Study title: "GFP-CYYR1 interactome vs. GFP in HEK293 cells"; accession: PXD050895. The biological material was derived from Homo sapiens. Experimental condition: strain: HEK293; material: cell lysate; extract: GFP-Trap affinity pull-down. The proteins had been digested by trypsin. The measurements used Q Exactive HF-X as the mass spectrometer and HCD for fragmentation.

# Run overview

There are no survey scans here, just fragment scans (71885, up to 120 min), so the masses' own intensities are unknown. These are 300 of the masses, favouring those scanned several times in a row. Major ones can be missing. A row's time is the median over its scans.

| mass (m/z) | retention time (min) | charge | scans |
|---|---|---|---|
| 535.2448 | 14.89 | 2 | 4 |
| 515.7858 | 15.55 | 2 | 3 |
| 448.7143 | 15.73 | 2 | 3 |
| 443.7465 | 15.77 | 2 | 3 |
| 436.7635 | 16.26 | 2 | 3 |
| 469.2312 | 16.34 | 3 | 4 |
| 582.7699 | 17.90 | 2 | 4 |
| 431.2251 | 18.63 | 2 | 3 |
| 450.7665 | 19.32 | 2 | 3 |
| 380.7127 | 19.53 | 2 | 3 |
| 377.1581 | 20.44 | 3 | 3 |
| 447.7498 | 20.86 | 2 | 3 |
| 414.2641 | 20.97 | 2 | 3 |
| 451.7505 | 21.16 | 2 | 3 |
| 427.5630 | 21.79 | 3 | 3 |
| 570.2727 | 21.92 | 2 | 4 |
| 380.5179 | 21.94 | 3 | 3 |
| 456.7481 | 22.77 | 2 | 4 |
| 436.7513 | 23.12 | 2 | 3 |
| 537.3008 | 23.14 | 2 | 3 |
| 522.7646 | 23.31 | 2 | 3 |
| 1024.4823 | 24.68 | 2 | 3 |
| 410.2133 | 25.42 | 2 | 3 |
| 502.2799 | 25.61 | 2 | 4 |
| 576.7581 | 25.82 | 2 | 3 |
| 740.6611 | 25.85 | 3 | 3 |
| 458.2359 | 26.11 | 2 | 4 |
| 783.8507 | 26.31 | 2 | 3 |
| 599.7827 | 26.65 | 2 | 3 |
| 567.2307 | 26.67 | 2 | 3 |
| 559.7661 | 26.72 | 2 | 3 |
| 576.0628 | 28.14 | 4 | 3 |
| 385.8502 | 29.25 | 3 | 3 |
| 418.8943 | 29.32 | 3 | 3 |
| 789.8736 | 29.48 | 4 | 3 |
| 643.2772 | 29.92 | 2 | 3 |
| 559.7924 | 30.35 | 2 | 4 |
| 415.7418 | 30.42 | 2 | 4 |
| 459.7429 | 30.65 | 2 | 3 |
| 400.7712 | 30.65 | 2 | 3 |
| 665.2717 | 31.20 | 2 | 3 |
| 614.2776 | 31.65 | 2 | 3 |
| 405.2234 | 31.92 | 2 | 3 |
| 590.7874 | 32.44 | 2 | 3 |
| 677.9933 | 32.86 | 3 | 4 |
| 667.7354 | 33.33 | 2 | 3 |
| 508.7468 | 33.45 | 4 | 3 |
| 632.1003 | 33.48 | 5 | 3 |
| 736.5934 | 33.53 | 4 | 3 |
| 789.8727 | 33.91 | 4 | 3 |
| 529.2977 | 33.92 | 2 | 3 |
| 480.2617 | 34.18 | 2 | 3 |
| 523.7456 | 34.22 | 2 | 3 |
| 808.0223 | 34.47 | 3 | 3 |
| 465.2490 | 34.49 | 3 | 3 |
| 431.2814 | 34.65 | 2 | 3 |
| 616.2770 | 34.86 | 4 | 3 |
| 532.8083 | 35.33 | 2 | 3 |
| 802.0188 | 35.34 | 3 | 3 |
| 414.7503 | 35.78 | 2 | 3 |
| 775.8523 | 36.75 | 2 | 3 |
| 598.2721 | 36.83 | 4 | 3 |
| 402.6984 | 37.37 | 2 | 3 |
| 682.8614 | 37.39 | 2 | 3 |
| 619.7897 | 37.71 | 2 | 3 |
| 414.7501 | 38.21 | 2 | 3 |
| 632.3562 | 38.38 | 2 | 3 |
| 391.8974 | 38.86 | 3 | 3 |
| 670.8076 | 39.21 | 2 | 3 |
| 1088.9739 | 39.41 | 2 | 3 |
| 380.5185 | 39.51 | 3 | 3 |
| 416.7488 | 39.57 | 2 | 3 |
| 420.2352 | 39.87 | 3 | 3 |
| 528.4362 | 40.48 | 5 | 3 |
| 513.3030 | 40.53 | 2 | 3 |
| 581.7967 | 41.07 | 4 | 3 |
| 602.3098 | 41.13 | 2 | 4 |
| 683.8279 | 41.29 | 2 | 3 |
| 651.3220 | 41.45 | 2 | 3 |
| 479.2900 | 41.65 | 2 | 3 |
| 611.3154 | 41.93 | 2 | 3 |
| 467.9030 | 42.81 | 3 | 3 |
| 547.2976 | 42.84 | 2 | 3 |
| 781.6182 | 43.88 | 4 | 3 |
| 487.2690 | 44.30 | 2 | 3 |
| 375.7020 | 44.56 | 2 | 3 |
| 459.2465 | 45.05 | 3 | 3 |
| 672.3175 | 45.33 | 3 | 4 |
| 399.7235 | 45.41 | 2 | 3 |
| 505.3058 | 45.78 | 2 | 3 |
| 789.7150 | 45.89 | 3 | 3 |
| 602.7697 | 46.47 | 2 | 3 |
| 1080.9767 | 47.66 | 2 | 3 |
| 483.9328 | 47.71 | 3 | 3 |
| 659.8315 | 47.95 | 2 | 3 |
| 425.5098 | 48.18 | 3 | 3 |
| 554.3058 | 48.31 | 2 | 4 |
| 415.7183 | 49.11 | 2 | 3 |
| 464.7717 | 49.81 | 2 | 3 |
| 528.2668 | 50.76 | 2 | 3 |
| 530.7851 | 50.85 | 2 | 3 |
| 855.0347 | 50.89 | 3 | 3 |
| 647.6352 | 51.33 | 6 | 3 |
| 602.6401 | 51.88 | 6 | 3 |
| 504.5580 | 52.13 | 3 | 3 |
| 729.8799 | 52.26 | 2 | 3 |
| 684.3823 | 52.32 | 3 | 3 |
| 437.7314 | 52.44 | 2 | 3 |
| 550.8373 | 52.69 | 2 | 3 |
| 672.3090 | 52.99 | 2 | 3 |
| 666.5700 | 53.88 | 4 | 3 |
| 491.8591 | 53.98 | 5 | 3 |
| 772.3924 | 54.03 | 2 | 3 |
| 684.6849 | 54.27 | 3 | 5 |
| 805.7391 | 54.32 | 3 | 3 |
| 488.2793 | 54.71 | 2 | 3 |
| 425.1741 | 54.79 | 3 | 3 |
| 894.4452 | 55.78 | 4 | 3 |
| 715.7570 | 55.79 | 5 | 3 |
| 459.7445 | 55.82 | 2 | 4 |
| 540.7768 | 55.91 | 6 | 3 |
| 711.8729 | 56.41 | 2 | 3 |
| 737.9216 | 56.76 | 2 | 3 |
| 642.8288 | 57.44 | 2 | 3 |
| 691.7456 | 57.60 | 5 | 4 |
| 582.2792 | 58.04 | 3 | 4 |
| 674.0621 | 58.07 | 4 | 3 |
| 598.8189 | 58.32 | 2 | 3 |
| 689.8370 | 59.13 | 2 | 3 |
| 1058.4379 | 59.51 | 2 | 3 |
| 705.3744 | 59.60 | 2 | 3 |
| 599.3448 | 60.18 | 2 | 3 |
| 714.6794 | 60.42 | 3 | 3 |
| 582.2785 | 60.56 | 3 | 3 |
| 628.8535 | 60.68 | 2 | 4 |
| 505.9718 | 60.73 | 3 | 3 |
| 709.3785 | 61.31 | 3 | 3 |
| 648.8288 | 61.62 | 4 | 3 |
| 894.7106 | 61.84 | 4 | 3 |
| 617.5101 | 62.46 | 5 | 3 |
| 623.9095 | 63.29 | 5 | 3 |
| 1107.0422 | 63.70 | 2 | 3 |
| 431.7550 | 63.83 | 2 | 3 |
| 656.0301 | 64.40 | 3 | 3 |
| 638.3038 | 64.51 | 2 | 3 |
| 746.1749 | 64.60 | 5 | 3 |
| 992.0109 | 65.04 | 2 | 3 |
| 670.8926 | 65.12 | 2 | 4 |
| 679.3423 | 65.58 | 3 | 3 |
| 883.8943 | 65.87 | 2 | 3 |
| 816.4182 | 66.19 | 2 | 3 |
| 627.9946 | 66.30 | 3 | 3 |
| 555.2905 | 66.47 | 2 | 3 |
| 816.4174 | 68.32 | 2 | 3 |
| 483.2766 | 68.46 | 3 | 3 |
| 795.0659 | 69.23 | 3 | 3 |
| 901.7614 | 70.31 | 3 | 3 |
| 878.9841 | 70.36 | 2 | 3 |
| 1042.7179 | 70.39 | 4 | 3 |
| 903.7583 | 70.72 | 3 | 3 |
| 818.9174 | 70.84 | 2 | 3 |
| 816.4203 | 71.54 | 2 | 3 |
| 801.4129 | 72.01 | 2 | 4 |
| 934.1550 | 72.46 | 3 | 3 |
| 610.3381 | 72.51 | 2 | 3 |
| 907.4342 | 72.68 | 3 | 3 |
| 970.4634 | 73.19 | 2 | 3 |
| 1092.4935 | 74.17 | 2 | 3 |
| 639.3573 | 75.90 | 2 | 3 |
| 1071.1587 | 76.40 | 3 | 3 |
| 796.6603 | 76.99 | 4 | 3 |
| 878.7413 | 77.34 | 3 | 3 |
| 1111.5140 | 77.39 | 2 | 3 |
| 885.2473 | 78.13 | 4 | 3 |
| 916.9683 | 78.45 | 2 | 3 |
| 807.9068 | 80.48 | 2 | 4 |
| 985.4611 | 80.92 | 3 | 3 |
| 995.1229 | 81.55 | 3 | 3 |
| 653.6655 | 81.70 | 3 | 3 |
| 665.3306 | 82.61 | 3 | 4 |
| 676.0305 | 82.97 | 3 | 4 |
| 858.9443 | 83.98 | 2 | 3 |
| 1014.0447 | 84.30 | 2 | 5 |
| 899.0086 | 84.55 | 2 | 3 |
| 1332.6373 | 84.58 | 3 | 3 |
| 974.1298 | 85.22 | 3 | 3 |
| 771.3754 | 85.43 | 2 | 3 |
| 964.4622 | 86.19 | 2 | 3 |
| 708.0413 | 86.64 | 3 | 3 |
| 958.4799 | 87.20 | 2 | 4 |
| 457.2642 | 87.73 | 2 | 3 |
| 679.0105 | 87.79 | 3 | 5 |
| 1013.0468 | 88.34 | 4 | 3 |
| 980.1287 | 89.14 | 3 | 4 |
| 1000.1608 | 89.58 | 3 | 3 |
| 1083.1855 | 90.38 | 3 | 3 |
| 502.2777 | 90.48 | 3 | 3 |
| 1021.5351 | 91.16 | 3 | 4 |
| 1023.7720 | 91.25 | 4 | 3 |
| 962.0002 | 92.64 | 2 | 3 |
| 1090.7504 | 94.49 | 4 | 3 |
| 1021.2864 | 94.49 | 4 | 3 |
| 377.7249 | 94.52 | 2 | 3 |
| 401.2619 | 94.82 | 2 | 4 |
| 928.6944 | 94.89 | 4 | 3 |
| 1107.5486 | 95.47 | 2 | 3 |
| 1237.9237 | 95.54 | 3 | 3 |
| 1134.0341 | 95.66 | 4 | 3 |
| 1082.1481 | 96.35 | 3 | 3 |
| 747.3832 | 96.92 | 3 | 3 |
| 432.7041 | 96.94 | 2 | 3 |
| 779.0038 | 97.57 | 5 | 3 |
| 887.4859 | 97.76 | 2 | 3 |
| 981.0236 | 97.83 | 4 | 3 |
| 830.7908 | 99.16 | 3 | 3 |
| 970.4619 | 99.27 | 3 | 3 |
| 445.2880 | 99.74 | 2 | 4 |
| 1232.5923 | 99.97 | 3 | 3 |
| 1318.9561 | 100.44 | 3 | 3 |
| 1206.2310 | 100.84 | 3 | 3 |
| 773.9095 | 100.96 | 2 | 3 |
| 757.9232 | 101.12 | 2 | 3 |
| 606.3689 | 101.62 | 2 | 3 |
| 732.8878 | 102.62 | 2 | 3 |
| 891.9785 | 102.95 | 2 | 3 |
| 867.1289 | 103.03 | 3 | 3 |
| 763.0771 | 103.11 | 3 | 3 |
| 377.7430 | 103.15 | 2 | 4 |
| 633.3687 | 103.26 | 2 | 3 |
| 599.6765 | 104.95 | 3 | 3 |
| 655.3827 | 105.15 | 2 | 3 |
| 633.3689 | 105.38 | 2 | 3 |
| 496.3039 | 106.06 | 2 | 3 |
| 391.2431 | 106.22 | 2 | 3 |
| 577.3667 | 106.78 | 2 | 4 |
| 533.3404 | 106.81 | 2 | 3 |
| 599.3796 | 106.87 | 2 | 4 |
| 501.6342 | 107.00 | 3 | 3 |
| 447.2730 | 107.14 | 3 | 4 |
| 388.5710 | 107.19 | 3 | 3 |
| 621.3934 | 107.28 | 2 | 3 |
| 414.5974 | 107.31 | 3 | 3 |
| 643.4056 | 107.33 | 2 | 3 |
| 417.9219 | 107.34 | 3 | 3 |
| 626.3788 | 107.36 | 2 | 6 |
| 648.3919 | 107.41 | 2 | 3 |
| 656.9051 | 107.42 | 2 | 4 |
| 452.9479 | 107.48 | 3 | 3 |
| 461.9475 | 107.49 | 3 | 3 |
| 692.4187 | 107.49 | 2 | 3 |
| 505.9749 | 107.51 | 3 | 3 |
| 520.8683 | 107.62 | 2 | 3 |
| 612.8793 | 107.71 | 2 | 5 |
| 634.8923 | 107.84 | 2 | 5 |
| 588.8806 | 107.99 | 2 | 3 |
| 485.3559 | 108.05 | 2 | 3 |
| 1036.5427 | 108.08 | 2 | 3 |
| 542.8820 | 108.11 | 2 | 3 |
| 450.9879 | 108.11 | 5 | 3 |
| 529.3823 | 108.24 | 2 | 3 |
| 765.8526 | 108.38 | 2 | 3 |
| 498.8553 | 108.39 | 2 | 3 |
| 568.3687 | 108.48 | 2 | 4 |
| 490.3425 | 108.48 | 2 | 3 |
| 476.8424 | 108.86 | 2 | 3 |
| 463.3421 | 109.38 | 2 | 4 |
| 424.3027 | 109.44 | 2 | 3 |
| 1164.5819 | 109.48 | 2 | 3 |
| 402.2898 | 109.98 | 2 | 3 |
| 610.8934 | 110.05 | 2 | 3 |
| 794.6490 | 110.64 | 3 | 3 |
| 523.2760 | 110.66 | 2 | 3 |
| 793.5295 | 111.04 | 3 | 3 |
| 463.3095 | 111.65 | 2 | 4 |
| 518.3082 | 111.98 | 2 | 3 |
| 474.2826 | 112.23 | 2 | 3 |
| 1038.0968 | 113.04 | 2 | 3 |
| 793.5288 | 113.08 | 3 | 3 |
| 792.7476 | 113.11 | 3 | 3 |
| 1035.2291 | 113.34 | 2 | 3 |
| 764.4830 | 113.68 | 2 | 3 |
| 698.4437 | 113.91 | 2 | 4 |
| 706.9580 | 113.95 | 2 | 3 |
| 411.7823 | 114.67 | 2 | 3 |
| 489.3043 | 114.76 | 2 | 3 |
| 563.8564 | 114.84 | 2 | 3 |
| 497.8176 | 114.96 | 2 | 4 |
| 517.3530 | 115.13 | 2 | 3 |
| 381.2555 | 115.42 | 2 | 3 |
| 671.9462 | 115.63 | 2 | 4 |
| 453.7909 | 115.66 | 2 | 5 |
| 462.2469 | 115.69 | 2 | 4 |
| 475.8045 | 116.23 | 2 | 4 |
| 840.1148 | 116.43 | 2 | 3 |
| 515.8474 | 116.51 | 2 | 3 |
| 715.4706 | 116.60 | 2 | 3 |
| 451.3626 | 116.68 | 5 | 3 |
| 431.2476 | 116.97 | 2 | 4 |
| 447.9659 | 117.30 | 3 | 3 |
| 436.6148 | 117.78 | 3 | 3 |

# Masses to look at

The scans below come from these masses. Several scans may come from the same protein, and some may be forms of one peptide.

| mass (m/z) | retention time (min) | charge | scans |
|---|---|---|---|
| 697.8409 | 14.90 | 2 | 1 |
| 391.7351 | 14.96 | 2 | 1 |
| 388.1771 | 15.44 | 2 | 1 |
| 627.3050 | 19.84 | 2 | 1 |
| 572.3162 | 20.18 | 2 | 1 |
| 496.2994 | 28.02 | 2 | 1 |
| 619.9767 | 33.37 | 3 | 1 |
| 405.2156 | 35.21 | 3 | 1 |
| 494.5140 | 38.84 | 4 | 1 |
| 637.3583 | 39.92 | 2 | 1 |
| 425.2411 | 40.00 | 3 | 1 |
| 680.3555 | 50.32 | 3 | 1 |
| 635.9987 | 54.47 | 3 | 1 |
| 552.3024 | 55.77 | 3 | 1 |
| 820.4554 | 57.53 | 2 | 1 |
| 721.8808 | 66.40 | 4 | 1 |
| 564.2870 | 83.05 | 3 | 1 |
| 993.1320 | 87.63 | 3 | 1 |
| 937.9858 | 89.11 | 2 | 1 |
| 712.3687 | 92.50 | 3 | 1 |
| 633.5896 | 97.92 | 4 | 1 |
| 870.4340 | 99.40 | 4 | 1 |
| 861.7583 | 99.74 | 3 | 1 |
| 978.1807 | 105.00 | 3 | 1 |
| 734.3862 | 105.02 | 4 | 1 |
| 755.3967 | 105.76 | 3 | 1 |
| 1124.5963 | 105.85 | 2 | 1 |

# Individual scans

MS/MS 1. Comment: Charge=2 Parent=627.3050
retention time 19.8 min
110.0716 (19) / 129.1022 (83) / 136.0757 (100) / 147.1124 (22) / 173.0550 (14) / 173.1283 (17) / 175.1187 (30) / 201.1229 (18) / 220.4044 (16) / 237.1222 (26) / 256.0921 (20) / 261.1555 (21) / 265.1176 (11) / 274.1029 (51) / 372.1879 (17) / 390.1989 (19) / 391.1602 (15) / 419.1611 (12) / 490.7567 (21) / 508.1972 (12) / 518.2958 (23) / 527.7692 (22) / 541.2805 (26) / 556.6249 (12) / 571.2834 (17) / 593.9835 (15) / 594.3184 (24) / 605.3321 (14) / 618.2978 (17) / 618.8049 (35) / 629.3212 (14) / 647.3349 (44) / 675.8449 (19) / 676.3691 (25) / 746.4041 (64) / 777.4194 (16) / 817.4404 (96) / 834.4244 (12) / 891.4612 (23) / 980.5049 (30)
Peak identities: y1 +K 147.1124, y3 +GG 261.1555, y4 +E 390.1989, y5 +K 518.2958, y6 +E 647.3349, y7 +V 746.4041, y8 +A 817.4404, y9 +Y 980.5049, y9^2 490.7567, y10^2 +T 541.2805, b2 +GD 173.0550, b3 +T 274.1029, b5 +YA 508.1972, y1-H2O 129.1022, y4-H2O 372.1879, y6-H2O 629.3212, b3-H2O 256.0921, prec-H2O^2 618.2978, internal TY-CO 237.1222, internal TY 265.1176, Imm-Y 136.0757
Sequences that fit:
1. GDTYAVEKEGGK - 0.99
From: Protein KHNYN (KHNYN, O15037)

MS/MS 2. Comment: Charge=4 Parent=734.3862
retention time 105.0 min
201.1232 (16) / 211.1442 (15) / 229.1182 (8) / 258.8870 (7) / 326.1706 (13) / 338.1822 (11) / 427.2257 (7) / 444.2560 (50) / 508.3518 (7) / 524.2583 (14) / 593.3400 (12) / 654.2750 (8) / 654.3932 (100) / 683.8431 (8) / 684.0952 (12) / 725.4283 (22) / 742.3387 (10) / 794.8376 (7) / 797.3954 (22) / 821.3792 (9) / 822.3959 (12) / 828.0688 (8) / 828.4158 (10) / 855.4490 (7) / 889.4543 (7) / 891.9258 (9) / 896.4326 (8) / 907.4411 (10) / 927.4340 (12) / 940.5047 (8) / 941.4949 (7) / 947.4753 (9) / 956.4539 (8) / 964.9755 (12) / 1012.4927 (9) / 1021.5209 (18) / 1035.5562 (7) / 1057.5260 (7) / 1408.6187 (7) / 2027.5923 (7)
Peak identities: y4 444.2560, y6 +PL 654.3932, y7 +A 725.4283, b19^2 1012.4927, y4-NH3 427.2257, internal PLD 326.1706
Sequences that fit:
1. AGLPLDTAETLDMASHTWLALAPLPTAR with an M+2 precursor - 0.60
From: Kelch domain-containing protein 8B (KLHDC8B, Q8IXV7), if the peptide is right

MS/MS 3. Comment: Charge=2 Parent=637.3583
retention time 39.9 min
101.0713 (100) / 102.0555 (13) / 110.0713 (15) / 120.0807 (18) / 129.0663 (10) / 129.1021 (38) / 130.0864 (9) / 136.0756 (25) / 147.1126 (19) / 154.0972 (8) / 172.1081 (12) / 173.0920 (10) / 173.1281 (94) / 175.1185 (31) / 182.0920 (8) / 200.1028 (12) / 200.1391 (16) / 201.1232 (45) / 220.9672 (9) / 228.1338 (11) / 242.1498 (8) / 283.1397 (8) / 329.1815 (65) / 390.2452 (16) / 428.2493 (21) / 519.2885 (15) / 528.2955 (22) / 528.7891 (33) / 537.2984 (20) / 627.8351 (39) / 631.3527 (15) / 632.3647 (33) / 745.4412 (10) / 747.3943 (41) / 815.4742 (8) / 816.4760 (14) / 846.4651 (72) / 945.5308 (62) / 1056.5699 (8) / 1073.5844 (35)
Peak identities: y1 +K 147.1126, y3 +SR 390.2452, y4 +E 519.2885, y5 +L 632.3647, y6 +D 747.3943, y7 +V 846.4651, y8 +V 945.5308, y9 +Q 1073.5844, y9^2 537.2984, b2 +SL 201.1232, b3 +Q 329.1815, b4 +V 428.2493, y1-H2O 129.1021, y1-NH3 130.0864, y9-NH3 1056.5699, y9-H2O^2 528.2955, y9-NH3^2 528.7891, a2 173.1281, internal QV-CO 200.1391, internal QV 228.1338, internal LQ 242.1498, Imm-Q 101.0713, Imm-E 102.0555
Sequences that fit:
1. SLQVVDLESRK - 0.99
From: Integrator complex assembly factor WDR73 (WDR73, Q6P4I2)

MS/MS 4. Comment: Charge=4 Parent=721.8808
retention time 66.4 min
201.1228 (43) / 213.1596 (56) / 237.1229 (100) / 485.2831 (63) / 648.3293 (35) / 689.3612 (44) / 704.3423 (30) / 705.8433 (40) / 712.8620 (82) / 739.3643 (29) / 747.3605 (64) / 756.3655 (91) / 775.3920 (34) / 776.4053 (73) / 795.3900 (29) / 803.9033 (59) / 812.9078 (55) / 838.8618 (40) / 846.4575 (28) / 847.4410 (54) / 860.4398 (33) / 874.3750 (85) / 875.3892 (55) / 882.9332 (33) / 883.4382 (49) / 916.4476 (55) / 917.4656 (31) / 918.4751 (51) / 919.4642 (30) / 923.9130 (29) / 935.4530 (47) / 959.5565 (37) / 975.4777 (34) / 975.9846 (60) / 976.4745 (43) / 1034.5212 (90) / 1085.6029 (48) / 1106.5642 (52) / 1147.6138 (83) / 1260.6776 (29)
Peak identities: y11^2 648.3293, y12^2 +D 705.8433, y13^2 +T 756.3655, y14^2 +L 812.9078, b9 935.4530, b10 +V 1034.5212, b11 +L 1147.6138, b12 +L 1260.6776, y13-H2O^2 747.3605, y14-H2O^2 803.9033, y15-H2O^2 860.4398
Sequences that fit:
1. DSSQVHPLAVLLLTDGDVHIRDDGRR - 0.90
From: ATP-dependent RNA helicase DHX30 (DHX30, Q7L2E3)

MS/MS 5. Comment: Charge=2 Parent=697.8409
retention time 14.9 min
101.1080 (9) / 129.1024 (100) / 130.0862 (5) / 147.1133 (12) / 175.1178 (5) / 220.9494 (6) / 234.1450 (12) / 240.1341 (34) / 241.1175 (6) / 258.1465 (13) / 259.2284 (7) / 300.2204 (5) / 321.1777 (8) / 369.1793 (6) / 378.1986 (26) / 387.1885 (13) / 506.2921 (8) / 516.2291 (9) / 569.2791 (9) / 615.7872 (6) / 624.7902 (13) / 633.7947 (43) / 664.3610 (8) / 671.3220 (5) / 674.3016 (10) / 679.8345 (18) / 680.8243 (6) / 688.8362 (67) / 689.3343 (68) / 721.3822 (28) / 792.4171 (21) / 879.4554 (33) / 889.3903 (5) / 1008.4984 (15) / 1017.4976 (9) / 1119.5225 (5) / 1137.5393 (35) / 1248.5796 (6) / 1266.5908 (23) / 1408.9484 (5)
Peak identities: y1 +K 147.1133, y2 +S 234.1450, y3 +S 321.1777, y4 +G 378.1986, y5 +K 506.2921, y7 +GT 664.3610, y8 +G 721.3822, y9 +A 792.4171, y10 +S 879.4554, y11 +E 1008.4984, y12 +E 1137.5393, y12^2 569.2791, y13 +E 1266.5908, y13^2 633.7947, b2 +KE 258.1465, b3 +E 387.1885, b4 +E 516.2291, b6 +SA 674.3016, b9 +GGT 889.3903, b10 +K 1017.4976, b13 +GSS 1248.5796, b13^2 624.7902, y1-H2O 129.1024, y1-NH3 130.0862, y12-H2O 1119.5225, b2-H2O 240.1341, b2-NH3 241.1175, b3-H2O 369.1793, b13-H2O^2 615.7872, a1 101.1080, prec-H2O^2 688.8362, prec-NH3^2 689.3343
Sequences that fit:
1. KEEESAGGTKGSSK - 0.99
From: NEDD8-conjugating enzyme Ubc12 (UBE2M, P61081)

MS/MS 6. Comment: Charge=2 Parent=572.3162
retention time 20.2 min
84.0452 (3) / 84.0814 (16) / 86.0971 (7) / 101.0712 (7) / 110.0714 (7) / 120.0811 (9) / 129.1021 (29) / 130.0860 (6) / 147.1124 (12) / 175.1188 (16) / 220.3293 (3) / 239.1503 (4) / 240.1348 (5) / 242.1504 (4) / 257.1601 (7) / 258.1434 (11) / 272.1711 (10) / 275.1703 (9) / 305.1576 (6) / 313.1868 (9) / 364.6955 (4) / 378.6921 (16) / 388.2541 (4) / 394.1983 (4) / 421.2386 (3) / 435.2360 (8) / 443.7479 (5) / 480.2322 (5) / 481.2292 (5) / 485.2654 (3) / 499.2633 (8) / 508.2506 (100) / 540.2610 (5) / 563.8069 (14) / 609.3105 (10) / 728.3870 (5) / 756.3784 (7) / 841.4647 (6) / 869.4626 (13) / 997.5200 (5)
Peak identities: y1 +K 147.1124, y2 +Q 275.1703, y3 +L 388.2541, b5 609.3105, b5^2 305.1576, b6 +F 756.3784, b6^2 378.6921, b7 +L 869.4626, b7^2 435.2360, b8 +Q 997.5200, b8^2 499.2633, y1-H2O 129.1021, y1-NH3 130.0860, y2-H2O 257.1601, y2-NH3 258.1434, b2-NH3 239.1503, a6 728.3870, a7 841.4647, prec-NH3^2 563.8069, Imm-E-H2O 84.0452, Imm-K-NH3 84.0814, Imm-L/I 86.0971, Imm-Q 101.0712, Imm-H 110.0714, Imm-F 120.0811
Sequences that fit:
1. VRESHFLQK - 0.99
From: Protein KHNYN (KHNYN, O15037)

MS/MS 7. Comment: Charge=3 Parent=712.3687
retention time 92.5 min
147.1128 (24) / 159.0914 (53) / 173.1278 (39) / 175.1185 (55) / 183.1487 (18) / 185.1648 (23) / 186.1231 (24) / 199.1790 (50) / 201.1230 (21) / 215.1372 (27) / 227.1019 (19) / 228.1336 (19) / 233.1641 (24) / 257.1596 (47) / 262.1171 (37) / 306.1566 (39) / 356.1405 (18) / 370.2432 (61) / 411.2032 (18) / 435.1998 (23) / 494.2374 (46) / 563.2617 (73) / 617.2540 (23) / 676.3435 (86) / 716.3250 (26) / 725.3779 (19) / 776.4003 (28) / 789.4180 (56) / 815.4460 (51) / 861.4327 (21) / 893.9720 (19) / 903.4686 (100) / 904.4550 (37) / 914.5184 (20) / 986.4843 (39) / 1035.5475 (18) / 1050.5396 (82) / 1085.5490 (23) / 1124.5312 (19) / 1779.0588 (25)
Peak identities: y1 +R 175.1185, y2 +M 306.1566, y3 +E 435.1998, y4 +Q 563.2617, y5 +I 676.3435, y6 +L 789.4180, y7 +N 903.4686, y8 +F 1050.5396, b3 +AGK 257.1596, b4 +I 370.2432, b7 +PEE 725.3779, b9 +FN 986.4843, b10 +V 1085.5490, internal GK 186.1231, internal PE 227.1019, internal NL 228.1336, internal FN 262.1171, internal PEE 356.1405, internal PEEFN 617.2540, internal PEEFNV 716.3250
Sequences that fit:
1. AGKIPEEFNVFNLIQEMR - 0.99
From: Tyrosine-protein phosphatase non-receptor type 12 (PTPN12, Q05209)

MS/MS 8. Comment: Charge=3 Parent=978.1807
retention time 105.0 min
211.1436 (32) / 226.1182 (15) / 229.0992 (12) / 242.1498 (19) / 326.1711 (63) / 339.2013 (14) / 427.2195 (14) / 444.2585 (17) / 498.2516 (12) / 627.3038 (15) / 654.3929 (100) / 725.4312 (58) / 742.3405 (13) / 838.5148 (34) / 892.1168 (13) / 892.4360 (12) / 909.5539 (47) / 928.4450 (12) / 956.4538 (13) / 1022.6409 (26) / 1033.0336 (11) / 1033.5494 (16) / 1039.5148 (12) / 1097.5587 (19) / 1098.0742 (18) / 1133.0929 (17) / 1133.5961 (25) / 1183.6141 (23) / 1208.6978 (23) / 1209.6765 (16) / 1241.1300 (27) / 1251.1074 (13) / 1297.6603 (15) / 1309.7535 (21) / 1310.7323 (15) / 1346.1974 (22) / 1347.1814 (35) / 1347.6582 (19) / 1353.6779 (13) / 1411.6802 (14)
Peak identities: y4 444.2585, y6 +PL 654.3929, y7 +A 725.4312, y8 +L 838.5148, y9 +A 909.5539, y10 +L 1022.6409, y11 +W 1208.6978, y12 +T 1309.7535, y19^2 1033.0336, y20^2 +E 1097.5587, y21^2 +A 1133.0929, y22^2 +T 1183.6141, y23^2 +D 1241.1300, y24^2 +L 1297.6603, y25^2 +P 1346.1974, b3 +AGL 242.1498, b4 +P 339.2013, internal LP 211.1436, internal PLD 326.1711, internal PLDT 427.2195, y21^2 iso1 1133.5961
Sequences that fit:
1. AGLPLDTAETLDMASHTWLALAPLPTAR - 0.99
From: Kelch domain-containing protein 8B (KLHDC8B, Q8IXV7)

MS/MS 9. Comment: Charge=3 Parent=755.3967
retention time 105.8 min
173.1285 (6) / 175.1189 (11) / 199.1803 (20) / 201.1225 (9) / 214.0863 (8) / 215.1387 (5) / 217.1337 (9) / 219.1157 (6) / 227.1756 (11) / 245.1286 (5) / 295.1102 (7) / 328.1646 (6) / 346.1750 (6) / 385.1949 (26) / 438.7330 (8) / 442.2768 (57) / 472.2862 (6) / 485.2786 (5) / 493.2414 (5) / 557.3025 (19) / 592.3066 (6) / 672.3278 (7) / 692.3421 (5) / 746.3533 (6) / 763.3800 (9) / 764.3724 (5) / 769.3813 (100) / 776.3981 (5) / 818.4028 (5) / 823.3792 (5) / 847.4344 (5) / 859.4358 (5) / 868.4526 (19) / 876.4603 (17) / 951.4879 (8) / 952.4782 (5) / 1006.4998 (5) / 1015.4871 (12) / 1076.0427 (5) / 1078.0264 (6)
Peak identities: y1 +R 175.1189, y4 +PLG 442.2768, y5 +D 557.3025, y6 +D 672.3278, y7 +P 769.3813, y7^2 385.1949, y8 +V 868.4526, y9 +M(+15.99) 1015.4871, y19^2 1076.0427, b2 +LL 227.1756, y9-CH4SO 951.4879, a2 199.1803, internal PF-CO 217.1337, internal PF 245.1286, internal FM(+15.99) 295.1102, internal PFT-H2O 328.1646, internal PFT 346.1750, internal PFTF 493.2414
Sequences that fit:
1. LLPFTFVGNLFM(+15.99)VPDDPLGR - 0.90
From: Protein KHNYN (KHNYN, O15037)

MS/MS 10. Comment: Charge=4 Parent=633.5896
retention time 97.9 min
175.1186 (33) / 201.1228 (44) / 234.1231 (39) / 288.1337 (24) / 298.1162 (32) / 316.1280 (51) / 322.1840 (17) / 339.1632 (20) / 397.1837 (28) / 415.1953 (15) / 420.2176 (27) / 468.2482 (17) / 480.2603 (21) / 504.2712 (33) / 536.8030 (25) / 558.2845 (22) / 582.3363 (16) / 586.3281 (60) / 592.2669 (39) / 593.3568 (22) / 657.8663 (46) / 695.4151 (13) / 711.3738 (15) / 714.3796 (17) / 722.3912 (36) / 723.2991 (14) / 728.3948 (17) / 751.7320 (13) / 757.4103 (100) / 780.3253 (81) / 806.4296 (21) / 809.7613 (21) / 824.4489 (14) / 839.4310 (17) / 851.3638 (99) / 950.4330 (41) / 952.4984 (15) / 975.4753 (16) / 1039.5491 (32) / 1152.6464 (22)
Peak identities: y1 +R 175.1186, y7^2 480.2603, y8^2 +L 536.8030, y9^2 +L 593.3568, y10^2 +E 657.8663, y11^2 +E 722.3912, y17^3 728.3948, y18^3 +S 757.4103, y19^3 +F 806.4296, b8 975.4753, b6-NH3 714.3796, a2 234.1231
Sequences that fit:
1. NFSLRLDELEELLTNNRIWR - 0.99
From: NADH dehydrogenase [ubiquinone] iron-sulfur protein 2, mitochondrial (NDUFS2, O75306)

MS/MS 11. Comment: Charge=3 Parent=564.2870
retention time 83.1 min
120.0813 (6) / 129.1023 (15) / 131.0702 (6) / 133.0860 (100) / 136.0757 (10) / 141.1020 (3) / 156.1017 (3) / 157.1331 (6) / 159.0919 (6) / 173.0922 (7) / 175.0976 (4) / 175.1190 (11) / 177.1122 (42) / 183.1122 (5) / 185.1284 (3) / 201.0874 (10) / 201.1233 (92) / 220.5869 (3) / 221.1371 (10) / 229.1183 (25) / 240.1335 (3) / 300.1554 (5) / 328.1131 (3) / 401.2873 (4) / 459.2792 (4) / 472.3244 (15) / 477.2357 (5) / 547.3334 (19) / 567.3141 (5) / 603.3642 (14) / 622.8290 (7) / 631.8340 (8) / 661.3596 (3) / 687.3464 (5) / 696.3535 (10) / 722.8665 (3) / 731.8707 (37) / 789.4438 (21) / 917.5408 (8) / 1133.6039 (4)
Peak identities: y1 +R 175.1190, y3 +II 401.2873, y4 +A 472.3244, y5 +M 603.3642, y6 +W 789.4438, y7 +K 917.5408, y9 +SE 1133.6039, y9^2 567.3141, y10^2 +E 631.8340, y11^2 +E 696.3535, y12^2 +A 731.8707, b2 +DL 229.1183, b3 +A 300.1554, y10-H2O^2 622.8290, y11-H2O^2 687.3464, y12-H2O^2 722.8665, a2 201.1233, internal LA-CO 157.1331, internal AE-CO 173.0922, internal LA 185.1284, internal AE 201.0874, Imm-W 159.0919
Sequences that fit:
1. DLAEESEKWMAIIR - 0.99
From: Protein KHNYN (KHNYN, O15037)

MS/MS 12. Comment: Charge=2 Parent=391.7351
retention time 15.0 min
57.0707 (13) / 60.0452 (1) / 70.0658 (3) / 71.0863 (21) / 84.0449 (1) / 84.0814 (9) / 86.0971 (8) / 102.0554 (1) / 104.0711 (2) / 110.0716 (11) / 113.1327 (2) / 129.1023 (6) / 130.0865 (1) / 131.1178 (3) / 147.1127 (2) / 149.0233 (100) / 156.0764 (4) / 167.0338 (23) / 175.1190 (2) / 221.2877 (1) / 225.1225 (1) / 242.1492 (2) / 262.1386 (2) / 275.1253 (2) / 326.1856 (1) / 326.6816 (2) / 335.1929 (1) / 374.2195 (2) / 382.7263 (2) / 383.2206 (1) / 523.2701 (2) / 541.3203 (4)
Peak identities: no ion series assigned
Sequences that fit: no peptide assigned

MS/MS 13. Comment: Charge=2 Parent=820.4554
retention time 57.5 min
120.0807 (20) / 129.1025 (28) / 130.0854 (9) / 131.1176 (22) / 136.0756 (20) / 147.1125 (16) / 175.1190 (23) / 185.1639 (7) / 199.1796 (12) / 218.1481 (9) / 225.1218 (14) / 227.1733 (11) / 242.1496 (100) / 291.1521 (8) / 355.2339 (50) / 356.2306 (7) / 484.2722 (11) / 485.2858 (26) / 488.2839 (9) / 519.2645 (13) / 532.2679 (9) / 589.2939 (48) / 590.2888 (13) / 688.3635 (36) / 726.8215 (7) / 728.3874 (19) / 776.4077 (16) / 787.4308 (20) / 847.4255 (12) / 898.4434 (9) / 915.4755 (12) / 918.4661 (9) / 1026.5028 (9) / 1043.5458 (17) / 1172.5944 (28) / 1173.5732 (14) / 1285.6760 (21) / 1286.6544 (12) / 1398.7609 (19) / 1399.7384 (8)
Peak identities: y1 +K 147.1125, y2 +A 218.1481, y5 +GEQ 532.2679, y6 +G 589.2939, y7 +V 688.3635, y8 +V 787.4308, y10 +QQ 1043.5458, y11 +E 1172.5944, y12 +L 1285.6760, y13 +L 1398.7609, b2 +LQ 242.1496, b3 +L 355.2339, y1-H2O 129.1025, y1-NH3 130.0854, b2-NH3 225.1218, internal LL-CO 199.1796, internal LL 227.1733
Sequences that fit:
1. LQLLEQQVVGGEQAK - 0.99
From: Kinesin-like protein KIF17 (KIF17, Q9P2E2)

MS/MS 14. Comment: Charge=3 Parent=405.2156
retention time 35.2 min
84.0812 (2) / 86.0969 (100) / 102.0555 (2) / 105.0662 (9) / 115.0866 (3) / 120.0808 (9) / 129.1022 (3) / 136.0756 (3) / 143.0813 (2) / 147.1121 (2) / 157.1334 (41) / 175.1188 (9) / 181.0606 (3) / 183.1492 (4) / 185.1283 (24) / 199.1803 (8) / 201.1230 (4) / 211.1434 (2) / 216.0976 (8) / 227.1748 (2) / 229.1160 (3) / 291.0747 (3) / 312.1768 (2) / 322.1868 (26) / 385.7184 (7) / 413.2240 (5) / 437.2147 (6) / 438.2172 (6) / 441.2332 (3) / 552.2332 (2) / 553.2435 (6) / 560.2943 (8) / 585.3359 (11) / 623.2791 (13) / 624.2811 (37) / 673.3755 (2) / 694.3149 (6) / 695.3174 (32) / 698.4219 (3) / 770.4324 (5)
Peak identities: y1 +R 175.1188, y2 +H 312.1768, y3 +T 413.2240, y4 +F 560.2943, y5 +L 673.3755, y6 +P 770.4324, y6^2 385.7184, b2 +SQ 216.0976, y7-H2O^2 441.2332, Imm-L/I 86.0969, Imm-E 102.0555, Imm-F 120.0808
Sequences that fit:
1. SQVEPLFTHR - 0.99
From: Integrator complex assembly factor WDR73 (WDR73, Q6P4I2)

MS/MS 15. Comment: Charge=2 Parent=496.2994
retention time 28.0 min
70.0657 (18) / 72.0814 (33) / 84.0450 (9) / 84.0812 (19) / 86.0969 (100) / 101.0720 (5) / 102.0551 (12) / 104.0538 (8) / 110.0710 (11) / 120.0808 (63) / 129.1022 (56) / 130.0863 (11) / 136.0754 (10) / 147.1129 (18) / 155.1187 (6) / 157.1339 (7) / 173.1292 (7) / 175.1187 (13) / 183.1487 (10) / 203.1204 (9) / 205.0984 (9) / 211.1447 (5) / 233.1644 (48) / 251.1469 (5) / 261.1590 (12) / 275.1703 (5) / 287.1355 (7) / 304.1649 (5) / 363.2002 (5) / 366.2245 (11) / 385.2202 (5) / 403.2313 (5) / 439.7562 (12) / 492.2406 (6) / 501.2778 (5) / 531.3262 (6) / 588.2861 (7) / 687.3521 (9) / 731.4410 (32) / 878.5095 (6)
Peak identities: y1 +K 147.1129, y2 +Q 275.1703, y3 +Q 403.2313, y4 +K 531.3262, y6 +SL 731.4410, y6^2 366.2245, y7 +F 878.5095, y7^2 439.7562, b2 +LF 261.1590, y1-H2O 129.1022, y1-NH3 130.0863, y3-H2O 385.2202, a2 233.1644, Imm-Q-NH3 84.0450, Imm-K-NH3 84.0812, Imm-L/I 86.0969, Imm-Q 101.0720, Imm-F 120.0808
Sequences that fit:
1. LFSLKQQK - 0.99
From: NEDD8-conjugating enzyme Ubc12 (UBE2M, P61081)

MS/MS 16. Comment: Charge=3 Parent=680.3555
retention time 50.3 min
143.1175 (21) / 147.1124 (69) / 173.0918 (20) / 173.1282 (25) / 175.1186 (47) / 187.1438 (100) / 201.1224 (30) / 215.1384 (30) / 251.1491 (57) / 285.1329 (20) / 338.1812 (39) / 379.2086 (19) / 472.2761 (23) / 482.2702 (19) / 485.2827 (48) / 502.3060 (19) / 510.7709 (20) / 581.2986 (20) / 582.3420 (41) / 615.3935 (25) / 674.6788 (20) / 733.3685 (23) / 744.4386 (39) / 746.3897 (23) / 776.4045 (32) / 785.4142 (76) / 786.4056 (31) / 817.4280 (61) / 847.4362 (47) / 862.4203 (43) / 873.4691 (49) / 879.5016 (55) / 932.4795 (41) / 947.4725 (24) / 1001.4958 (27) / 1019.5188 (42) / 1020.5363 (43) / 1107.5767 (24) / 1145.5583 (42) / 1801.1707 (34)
Peak identities: y1 +K 147.1124, y4 +RAQ 502.3060, y5 +L 615.3935, y6 +E 744.4386, y7 +E 873.4691, y8 +F 1020.5363, y8^2 510.7709, y9 +S 1107.5767, b7 785.4142, b8 +F 932.4795, b9 +S 1019.5188, b14^2 847.4362, y4-NH3 485.2827, b9-H2O 1001.4958, prec-NH3^3 674.6788
Sequences that fit:
1. LIRGESEFSFEELRAQK - 0.99
From: Mitotic checkpoint serine/threonine-protein kinase BUB1 (BUB1, O43683)

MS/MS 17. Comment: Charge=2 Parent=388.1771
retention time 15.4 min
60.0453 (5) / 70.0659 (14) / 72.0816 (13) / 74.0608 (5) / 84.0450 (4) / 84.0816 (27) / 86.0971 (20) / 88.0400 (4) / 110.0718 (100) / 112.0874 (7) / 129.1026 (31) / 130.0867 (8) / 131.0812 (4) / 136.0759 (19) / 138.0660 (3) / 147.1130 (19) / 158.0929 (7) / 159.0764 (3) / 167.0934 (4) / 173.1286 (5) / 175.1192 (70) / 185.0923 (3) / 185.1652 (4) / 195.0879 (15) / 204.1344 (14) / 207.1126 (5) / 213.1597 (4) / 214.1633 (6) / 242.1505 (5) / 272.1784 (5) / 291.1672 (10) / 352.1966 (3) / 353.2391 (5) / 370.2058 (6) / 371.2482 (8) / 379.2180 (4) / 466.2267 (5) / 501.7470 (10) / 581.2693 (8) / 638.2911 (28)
Peak identities: y1 +R 175.1192, y5 581.2693, y6 +G 638.2911, b2 +HG 195.0879, y1-NH3 158.0929, a2 167.0934, Imm-S 60.0453, Imm-D 88.0400, Imm-H 110.0718, Imm-R-NH3 112.0874
Sequences that fit:
1. HGGFSDR - 0.98
From: Integrator complex assembly factor WDR73 (WDR73, Q6P4I2)

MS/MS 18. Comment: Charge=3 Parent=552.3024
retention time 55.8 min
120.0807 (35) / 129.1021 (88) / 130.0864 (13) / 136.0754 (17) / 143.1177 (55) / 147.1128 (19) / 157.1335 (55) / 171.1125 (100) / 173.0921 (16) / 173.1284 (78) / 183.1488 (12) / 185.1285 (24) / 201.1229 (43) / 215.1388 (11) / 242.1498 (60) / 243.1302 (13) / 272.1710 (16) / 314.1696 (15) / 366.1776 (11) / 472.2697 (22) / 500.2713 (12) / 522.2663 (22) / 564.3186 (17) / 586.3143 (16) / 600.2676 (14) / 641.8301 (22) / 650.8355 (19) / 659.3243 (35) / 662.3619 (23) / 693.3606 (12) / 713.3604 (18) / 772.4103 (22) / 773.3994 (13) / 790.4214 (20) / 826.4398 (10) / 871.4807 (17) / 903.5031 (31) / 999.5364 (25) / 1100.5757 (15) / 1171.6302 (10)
Peak identities: y1 +K 147.1128, y5 522.2663, y6 +H 659.3243, y7 +I 772.4103, y8 +V 871.4807, y10 +GA 999.5364, y10^2 500.2713, y11 +T 1100.5757, y12 +A 1171.6302, y12^2 586.3143, y13^2 +E 650.8355, b2 +VA 171.1125, b3 +A 242.1498, y1-H2O 129.1021, y1-NH3 130.0864, y13-H2O^2 641.8301, a2 143.1177, internal AI-CO 157.1335, internal AT 173.0921, internal AI 185.1285, internal AIE 314.1696, Imm-F 120.0807
Sequences that fit:
1. VAAIEATGAVIHFGNGK - 0.99
From: Dynein axonemal assembly factor 5 (DNAAF5, Q86Y56)

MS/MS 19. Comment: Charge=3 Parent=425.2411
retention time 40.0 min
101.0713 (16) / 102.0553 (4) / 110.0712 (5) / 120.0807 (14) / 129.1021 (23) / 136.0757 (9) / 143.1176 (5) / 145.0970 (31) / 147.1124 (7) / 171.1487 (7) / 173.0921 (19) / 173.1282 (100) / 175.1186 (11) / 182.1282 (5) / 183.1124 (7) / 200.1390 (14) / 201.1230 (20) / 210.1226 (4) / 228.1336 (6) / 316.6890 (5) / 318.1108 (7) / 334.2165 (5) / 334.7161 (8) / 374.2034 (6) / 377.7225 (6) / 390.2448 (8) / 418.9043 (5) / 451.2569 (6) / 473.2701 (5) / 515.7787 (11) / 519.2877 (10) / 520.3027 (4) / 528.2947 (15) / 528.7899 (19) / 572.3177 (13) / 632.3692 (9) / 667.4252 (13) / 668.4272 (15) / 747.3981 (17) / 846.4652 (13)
The same neutral mass as scan 3, in a different charge state and at about the same time. Shared peaks include that scan's b2, y1, y3, y4, y5, y6 and y7.
Peak identities: y1 +K 147.1124, y3 +SR 390.2448, y4 +E 519.2877, y5 +L 632.3692, y5^2 316.6890, y6 +D 747.3981, y6^2 374.2034, y7 +V 846.4652, y8^2 +V 473.2701, b2 +SL 201.1230, y1-H2O 129.1021, y9-H2O^2 528.2947, y9-NH3^2 528.7899, b2-H2O 183.1124, a2 173.1282, internal QV-CO 200.1390, internal QV 228.1336, Imm-Q 101.0713, Imm-E 102.0553
Sequences that fit:
1. SLQVVDLESRK - 0.99
From: Integrator complex assembly factor WDR73 (WDR73, Q6P4I2)

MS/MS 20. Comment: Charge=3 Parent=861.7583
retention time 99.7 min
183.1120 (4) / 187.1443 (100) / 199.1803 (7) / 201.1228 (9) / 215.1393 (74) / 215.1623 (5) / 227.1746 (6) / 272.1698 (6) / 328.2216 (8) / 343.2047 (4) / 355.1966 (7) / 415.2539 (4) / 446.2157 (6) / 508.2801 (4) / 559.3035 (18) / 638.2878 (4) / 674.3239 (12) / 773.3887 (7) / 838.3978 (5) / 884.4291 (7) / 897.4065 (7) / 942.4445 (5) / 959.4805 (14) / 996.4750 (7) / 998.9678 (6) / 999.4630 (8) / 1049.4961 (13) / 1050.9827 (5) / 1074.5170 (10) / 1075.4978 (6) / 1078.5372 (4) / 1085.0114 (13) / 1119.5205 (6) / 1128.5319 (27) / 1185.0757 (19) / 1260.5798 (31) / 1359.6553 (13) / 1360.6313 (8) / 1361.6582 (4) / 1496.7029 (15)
Peak identities: y2 +PR 272.1698, y3 +A 343.2047, y4 +C 446.2157, y5 +L 559.3035, y6 +D 674.3239, y7 +V 773.3887, y8 +W 959.4805, y9 +D 1074.5170, y10 +W 1260.5798, y11 +V 1359.6553, y12 +H 1496.7029, y15^2 +ASL 884.4291, y17^2 +ND 998.9678, y18^2 +T 1049.4961, y19^2 +A 1085.0114, y20^2 +S 1128.5319, y21^2 +L 1185.0757, b2 +TL 215.1393, b3 +L 328.2216, b4 +S 415.2539, y8-NH3 942.4445, y20-H2O^2 1119.5205, a2 187.1443, internal LS-H2O 183.1120, internal LL-CO 199.1803, internal LS 201.1228, internal LL 227.1746, y17^2 iso1 999.4630
Sequences that fit:
1. TLLSATNDASLHVWDWVDLCAPR - 0.99
From: Integrator complex assembly factor WDR73 (WDR73, Q6P4I2)

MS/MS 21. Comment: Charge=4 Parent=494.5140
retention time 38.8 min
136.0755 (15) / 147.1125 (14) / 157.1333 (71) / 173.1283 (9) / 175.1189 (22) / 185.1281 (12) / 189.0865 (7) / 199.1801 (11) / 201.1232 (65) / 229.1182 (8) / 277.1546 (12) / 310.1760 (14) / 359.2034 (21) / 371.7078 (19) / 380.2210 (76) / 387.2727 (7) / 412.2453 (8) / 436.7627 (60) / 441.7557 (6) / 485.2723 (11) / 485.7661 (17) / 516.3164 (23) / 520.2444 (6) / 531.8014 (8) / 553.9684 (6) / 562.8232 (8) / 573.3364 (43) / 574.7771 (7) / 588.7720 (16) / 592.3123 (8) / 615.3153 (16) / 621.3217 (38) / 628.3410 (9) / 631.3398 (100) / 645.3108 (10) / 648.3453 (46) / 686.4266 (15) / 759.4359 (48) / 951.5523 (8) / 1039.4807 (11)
Peak identities: y1 +R 175.1189, y3 +PS 359.2034, y5 +TI 573.3364, y7^2 +HL 412.2453, y14^3 553.9684, y15^3 +D 592.3123, y16^3 +S 621.3217, b2 +IS 201.1232, b11^2 645.3108, a2 173.1283
Sequences that fit:
1. ISDLHRESVDHLTIPSR - 0.99
From: Isoleucine--tRNA ligase, cytoplasmic (IARS1, P41252)
Likely co-fragmented peptide: DLKDEIVR/2 at m/z 494.28, with b2 229.1182, y3 387.2727, y4 516.3164, y5 631.3398, y6 759.4359

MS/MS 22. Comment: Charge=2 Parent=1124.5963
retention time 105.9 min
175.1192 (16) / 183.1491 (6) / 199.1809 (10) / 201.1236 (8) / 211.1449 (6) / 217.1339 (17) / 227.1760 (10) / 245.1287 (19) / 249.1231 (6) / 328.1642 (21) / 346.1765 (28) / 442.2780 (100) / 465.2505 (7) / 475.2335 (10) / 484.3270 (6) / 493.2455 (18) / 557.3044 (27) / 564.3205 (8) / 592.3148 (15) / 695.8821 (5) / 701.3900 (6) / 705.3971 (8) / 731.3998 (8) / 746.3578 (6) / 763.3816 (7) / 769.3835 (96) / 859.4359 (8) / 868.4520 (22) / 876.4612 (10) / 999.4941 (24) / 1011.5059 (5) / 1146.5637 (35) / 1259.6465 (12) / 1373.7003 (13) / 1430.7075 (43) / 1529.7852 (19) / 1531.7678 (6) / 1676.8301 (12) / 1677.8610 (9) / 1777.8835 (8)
Compared with scan 9, the neutral mass is about 15.99 Da lighter. Shared peaks include scan 9's b2, y1, y4, y5, y7 and y8. Moved by the same mass: scan 9's y9 to 999.4941.
Peak identities: y1 +R 175.1192, y4 +PLG 442.2780, y5 +D 557.3044, y7 +PD 769.3835, y8 +V 868.4520, y9 +M 999.4941, y10 +F 1146.5637, y11 +L 1259.6465, y12 +N 1373.7003, y13 +G 1430.7075, y14 +V 1529.7852, y16 +TF 1777.8835, y18^2 +PF 1011.5059, b2 +LL 227.1760, a2 199.1809, internal LP-CO 183.1491, internal LP 211.1449, internal PF-CO 217.1339, internal PF 245.1287, internal FT 249.1231, internal PFT-H2O 328.1642, internal PFT 346.1765, internal PFTF 493.2455, internal PFTFV 592.3148
Sequences that fit:
1. LLPFTFVGNLFMVPDDPLGR - 0.99
From: Protein KHNYN (KHNYN, O15037)

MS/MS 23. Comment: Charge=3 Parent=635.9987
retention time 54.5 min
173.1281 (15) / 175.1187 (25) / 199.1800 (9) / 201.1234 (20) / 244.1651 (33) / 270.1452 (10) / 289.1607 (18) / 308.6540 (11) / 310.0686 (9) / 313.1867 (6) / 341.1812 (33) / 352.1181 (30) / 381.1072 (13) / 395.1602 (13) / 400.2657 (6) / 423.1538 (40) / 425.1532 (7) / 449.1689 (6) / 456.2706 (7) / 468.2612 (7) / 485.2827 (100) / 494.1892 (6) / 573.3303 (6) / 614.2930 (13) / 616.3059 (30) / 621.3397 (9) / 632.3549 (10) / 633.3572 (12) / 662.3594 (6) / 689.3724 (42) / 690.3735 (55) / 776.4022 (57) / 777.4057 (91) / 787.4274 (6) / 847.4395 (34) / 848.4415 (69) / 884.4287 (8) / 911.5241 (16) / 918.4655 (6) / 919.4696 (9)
Peak identities: y1 +R 175.1187, y6 616.3059, y6^2 308.6540, b5 621.3397
Sequences that fit:
1. RTYVTPPGTGFLPGDTAR - 0.60
From: tRNA N6-adenosine threonylcarbamoyltransferase (OSGEP, Q9NPF4), if the peptide is right

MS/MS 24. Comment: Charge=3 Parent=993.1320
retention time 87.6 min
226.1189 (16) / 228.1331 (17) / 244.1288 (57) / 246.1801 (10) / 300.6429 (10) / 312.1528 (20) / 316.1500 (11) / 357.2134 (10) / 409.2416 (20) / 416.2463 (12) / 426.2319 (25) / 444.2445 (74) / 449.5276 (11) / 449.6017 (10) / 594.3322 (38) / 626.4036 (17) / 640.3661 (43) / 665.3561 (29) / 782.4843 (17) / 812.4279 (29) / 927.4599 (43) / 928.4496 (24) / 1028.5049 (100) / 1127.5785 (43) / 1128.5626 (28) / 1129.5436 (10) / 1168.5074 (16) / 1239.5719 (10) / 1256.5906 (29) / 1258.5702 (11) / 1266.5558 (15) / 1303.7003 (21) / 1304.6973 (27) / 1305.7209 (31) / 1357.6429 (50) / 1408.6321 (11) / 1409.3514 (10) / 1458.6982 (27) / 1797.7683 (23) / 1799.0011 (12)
Peak identities: y2 +VK 246.1801, y3 +Y 409.2416, y5 +GQ 594.3322, y6 +A 665.3561, y7 +F 812.4279, y8 +D 927.4599, y9 +T 1028.5049, y10 +V 1127.5785, y12 +TE 1357.6429, y13 +T 1458.6982, b2 +KD 244.1288, b4 +SL 444.2445, b6 +PV 640.3661, y11-NH3 1239.5719, y24-H2O^2 1258.5702, b2-H2O 226.1189, b4-H2O 426.2319, a4 416.2463, internal PVD 312.1528, internal DSL 316.1500
Sequences that fit:
1. KDSLPVCPVDASGCFTTEVTDFAGQYVK - 0.90
From: Isoleucine--tRNA ligase, cytoplasmic (IARS1, P41252)

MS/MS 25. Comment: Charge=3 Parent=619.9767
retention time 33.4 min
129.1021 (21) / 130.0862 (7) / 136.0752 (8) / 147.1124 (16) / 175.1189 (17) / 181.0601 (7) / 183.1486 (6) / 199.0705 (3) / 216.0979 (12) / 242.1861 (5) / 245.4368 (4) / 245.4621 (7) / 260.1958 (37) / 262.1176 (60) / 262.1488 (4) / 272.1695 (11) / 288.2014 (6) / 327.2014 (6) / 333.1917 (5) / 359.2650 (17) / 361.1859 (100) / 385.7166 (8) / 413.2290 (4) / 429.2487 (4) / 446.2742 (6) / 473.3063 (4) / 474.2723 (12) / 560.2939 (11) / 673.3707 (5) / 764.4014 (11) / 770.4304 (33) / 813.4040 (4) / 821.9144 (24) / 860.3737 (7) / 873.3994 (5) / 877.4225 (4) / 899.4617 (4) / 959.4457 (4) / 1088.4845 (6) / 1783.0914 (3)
Compared with scan 14, this peptide measures about 644.28 Da heavier. Shared peaks include scan 14's b2, y1, y3, y4, y5, y6 and y6^2.
Peak identities: y1 +R 175.1189, y3 +TH 413.2290, y4 +F 560.2939, y5 +L 673.3707, y6 +P 770.4304, y6^2 385.7166, y7 +E 899.4617, y13^2 764.4014, y14^2 +D 821.9144, b2 +SQ 216.0979, b8 860.3737, b9 +V 959.4457, b10 +E 1088.4845, y14-NH3^2 813.4040, y15-NH3^2 877.4225, b2-NH3 199.0705
Sequences that fit:
1. SQDGTRSQVEPLFTHR - 0.99
From: Integrator complex assembly factor WDR73 (WDR73, Q6P4I2)

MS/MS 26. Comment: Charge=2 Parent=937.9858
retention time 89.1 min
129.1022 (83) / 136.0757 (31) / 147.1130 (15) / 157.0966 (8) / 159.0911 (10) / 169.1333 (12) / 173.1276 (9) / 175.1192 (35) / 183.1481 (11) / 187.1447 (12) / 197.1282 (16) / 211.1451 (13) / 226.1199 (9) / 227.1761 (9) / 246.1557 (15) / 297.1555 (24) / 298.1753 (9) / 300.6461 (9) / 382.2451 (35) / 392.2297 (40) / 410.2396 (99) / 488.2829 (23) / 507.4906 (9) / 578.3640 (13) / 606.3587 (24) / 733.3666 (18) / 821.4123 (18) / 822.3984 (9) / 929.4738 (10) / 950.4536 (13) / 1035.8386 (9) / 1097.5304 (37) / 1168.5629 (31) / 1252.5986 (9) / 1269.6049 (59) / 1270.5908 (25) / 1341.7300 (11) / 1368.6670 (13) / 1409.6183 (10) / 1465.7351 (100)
Peak identities: y1 +R 175.1192, y2 +A 246.1557, y4 +LE 488.2829, y7 +AFD 821.4123, y8 +E 950.4536, y9 +F 1097.5304, y10 +A 1168.5629, y11 +T 1269.6049, y12 +V 1368.6670, y13 +P 1465.7351, y13^2 733.3666, b3 +(-17.03)-QGK 297.1555, b4 +L 410.2396, b6 +PV 606.3587, y11-NH3 1252.5986, b4-H2O 392.2297, a4 382.2451, a6 578.3640, prec-NH3^2 929.4738, internal PV-CO 169.1333, internal LP-CO 183.1481, internal PV 197.1282, internal LP 211.1451, internal PVT 298.1753
Sequences that fit:
1. (-17.03)-QGKLPVTAFEAFDLEAR - 0.99
From: Kelch domain-containing protein 8B (KLHDC8B, Q8IXV7)

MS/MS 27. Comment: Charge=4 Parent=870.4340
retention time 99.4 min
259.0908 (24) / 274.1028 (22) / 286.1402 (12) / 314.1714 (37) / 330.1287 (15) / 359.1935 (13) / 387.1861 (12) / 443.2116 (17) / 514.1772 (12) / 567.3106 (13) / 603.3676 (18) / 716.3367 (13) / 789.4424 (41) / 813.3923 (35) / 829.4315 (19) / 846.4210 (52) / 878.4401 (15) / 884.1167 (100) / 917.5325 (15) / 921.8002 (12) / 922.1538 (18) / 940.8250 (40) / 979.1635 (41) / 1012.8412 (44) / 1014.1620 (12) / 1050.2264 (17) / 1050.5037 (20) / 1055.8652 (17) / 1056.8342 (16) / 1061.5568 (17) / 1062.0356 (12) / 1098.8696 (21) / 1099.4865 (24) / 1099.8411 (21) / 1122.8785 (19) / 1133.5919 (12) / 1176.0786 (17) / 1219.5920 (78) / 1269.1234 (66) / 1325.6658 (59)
Relative to scan 11, the neutral mass is about 1787.87 Da heavier. Shared peaks include scan 11's y5, y6, y7 and y9^2.
Peak identities: y5 603.3676, y6 +W 789.4424, y7 +K 917.5325, y9^2 +SE 567.3106, y17^2 1061.5568, y19^2 +ND 1176.0786, y20^2 +S 1219.5920, y20^3 813.3923, y21^2 +V 1269.1234, y21^3 846.4210, y22^2 +I 1325.6658, y22^3 884.1167, y23^3 +I 921.8002, y24^3 +G 940.8250, y25^3 +D 979.1635, y26^3 +T 1012.8412, y27^3 +E 1055.8652, y28^3 +E 1098.8696, b3 +LAE 314.1714, b4 +E 443.2116, internal EE 259.0908, internal TDG 274.1028, internal DGI 286.1402, internal AEE 330.1287, internal TDGI 387.1861
Sequences that fit:
1. LAEETDGIIVSNDQFRDLAEESEKWMAIIR - 0.99
From: Protein KHNYN (KHNYN, O15037)

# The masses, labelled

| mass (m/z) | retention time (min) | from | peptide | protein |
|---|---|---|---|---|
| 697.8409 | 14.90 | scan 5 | KEEESAGGTKGSSK | UBE2M |
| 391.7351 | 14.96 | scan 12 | unlabelled | - |
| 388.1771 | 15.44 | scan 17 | HGGFSDR | WDR73 |
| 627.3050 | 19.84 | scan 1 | GDTYAVEKEGGK | KHNYN |
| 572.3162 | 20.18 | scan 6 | VRESHFLQK | KHNYN |
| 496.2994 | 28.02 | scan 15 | LFSLKQQK | UBE2M |
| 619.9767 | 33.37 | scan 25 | SQDGTRSQVEPLFTHR | WDR73 |
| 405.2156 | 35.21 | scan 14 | SQVEPLFTHR | WDR73 |
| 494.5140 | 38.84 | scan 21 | ISDLHRESVDHLTIPSR | IARS1 |
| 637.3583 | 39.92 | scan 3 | SLQVVDLESRK | WDR73 |
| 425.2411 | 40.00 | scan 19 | SLQVVDLESRK | WDR73 |
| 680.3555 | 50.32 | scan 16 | LIRGESEFSFEELRAQK | BUB1 |
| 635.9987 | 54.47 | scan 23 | RTYVTPPGTGFLPGDTAR (uncertain) | OSGEP, if the peptide is right |
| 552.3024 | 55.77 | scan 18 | VAAIEATGAVIHFGNGK | DNAAF5 |
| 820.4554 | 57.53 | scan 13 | LQLLEQQVVGGEQAK | KIF17 |
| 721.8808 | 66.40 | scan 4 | DSSQVHPLAVLLLTDGDVHIRDDGRR | DHX30 |
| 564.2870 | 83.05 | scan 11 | DLAEESEKWMAIIR | KHNYN |
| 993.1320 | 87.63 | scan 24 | KDSLPVCPVDASGCFTTEVTDFAGQYVK | IARS1 |
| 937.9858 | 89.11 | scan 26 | (-17.03)-QGKLPVTAFEAFDLEAR | KLHDC8B |
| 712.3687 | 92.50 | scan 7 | AGKIPEEFNVFNLIQEMR | PTPN12 |
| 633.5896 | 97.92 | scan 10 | NFSLRLDELEELLTNNRIWR | NDUFS2 |
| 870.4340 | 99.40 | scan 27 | LAEETDGIIVSNDQFRDLAEESEKWMAIIR | KHNYN |
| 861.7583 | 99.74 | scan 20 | TLLSATNDASLHVWDWVDLCAPR | WDR73 |
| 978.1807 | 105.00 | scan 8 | AGLPLDTAETLDMASHTWLALAPLPTAR | KLHDC8B |
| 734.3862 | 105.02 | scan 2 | AGLPLDTAETLDMASHTWLALAPLPTAR with an M+2 precursor (uncertain) | KLHDC8B, if the peptide is right |
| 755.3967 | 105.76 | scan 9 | LLPFTFVGNLFM(+15.99)VPDDPLGR | KHNYN |
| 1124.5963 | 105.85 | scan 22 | LLPFTFVGNLFMVPDDPLGR | KHNYN |

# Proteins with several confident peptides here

- Scans 1, 6, 9, 11, 22 and 27: 5 peptides of Protein KHNYN (KHNYN, O15037). These scans cover residues 250-261, 492-500, 531-560 and 563-582 of its 678 residues.
- Scans 3, 14, 17, 19, 20 and 25: 5 peptides of Integrator complex assembly factor WDR73 (WDR73, Q6P4I2). These scans cover residues 78-84, 157-167, 313-328 and 356-378 of its 378 residues.
- Scans 5 and 15: 2 peptides of NEDD8-conjugating enzyme Ubc12 (UBE2M, P61081). These scans cover residues 4-25 of its 183 residues.
- Scans 8 and 26: 2 peptides of Kelch domain-containing protein 8B (KLHDC8B, Q8IXV7). These scans cover residues 42-69 and 184-200 of its 354 residues. Scan 2 may belong here too.
- Scans 21 and 24: 2 peptides of Isoleucine--tRNA ligase, cytoplasmic (IARS1, P41252). These scans cover residues 344-371 and 495-511 of its 1262 residues.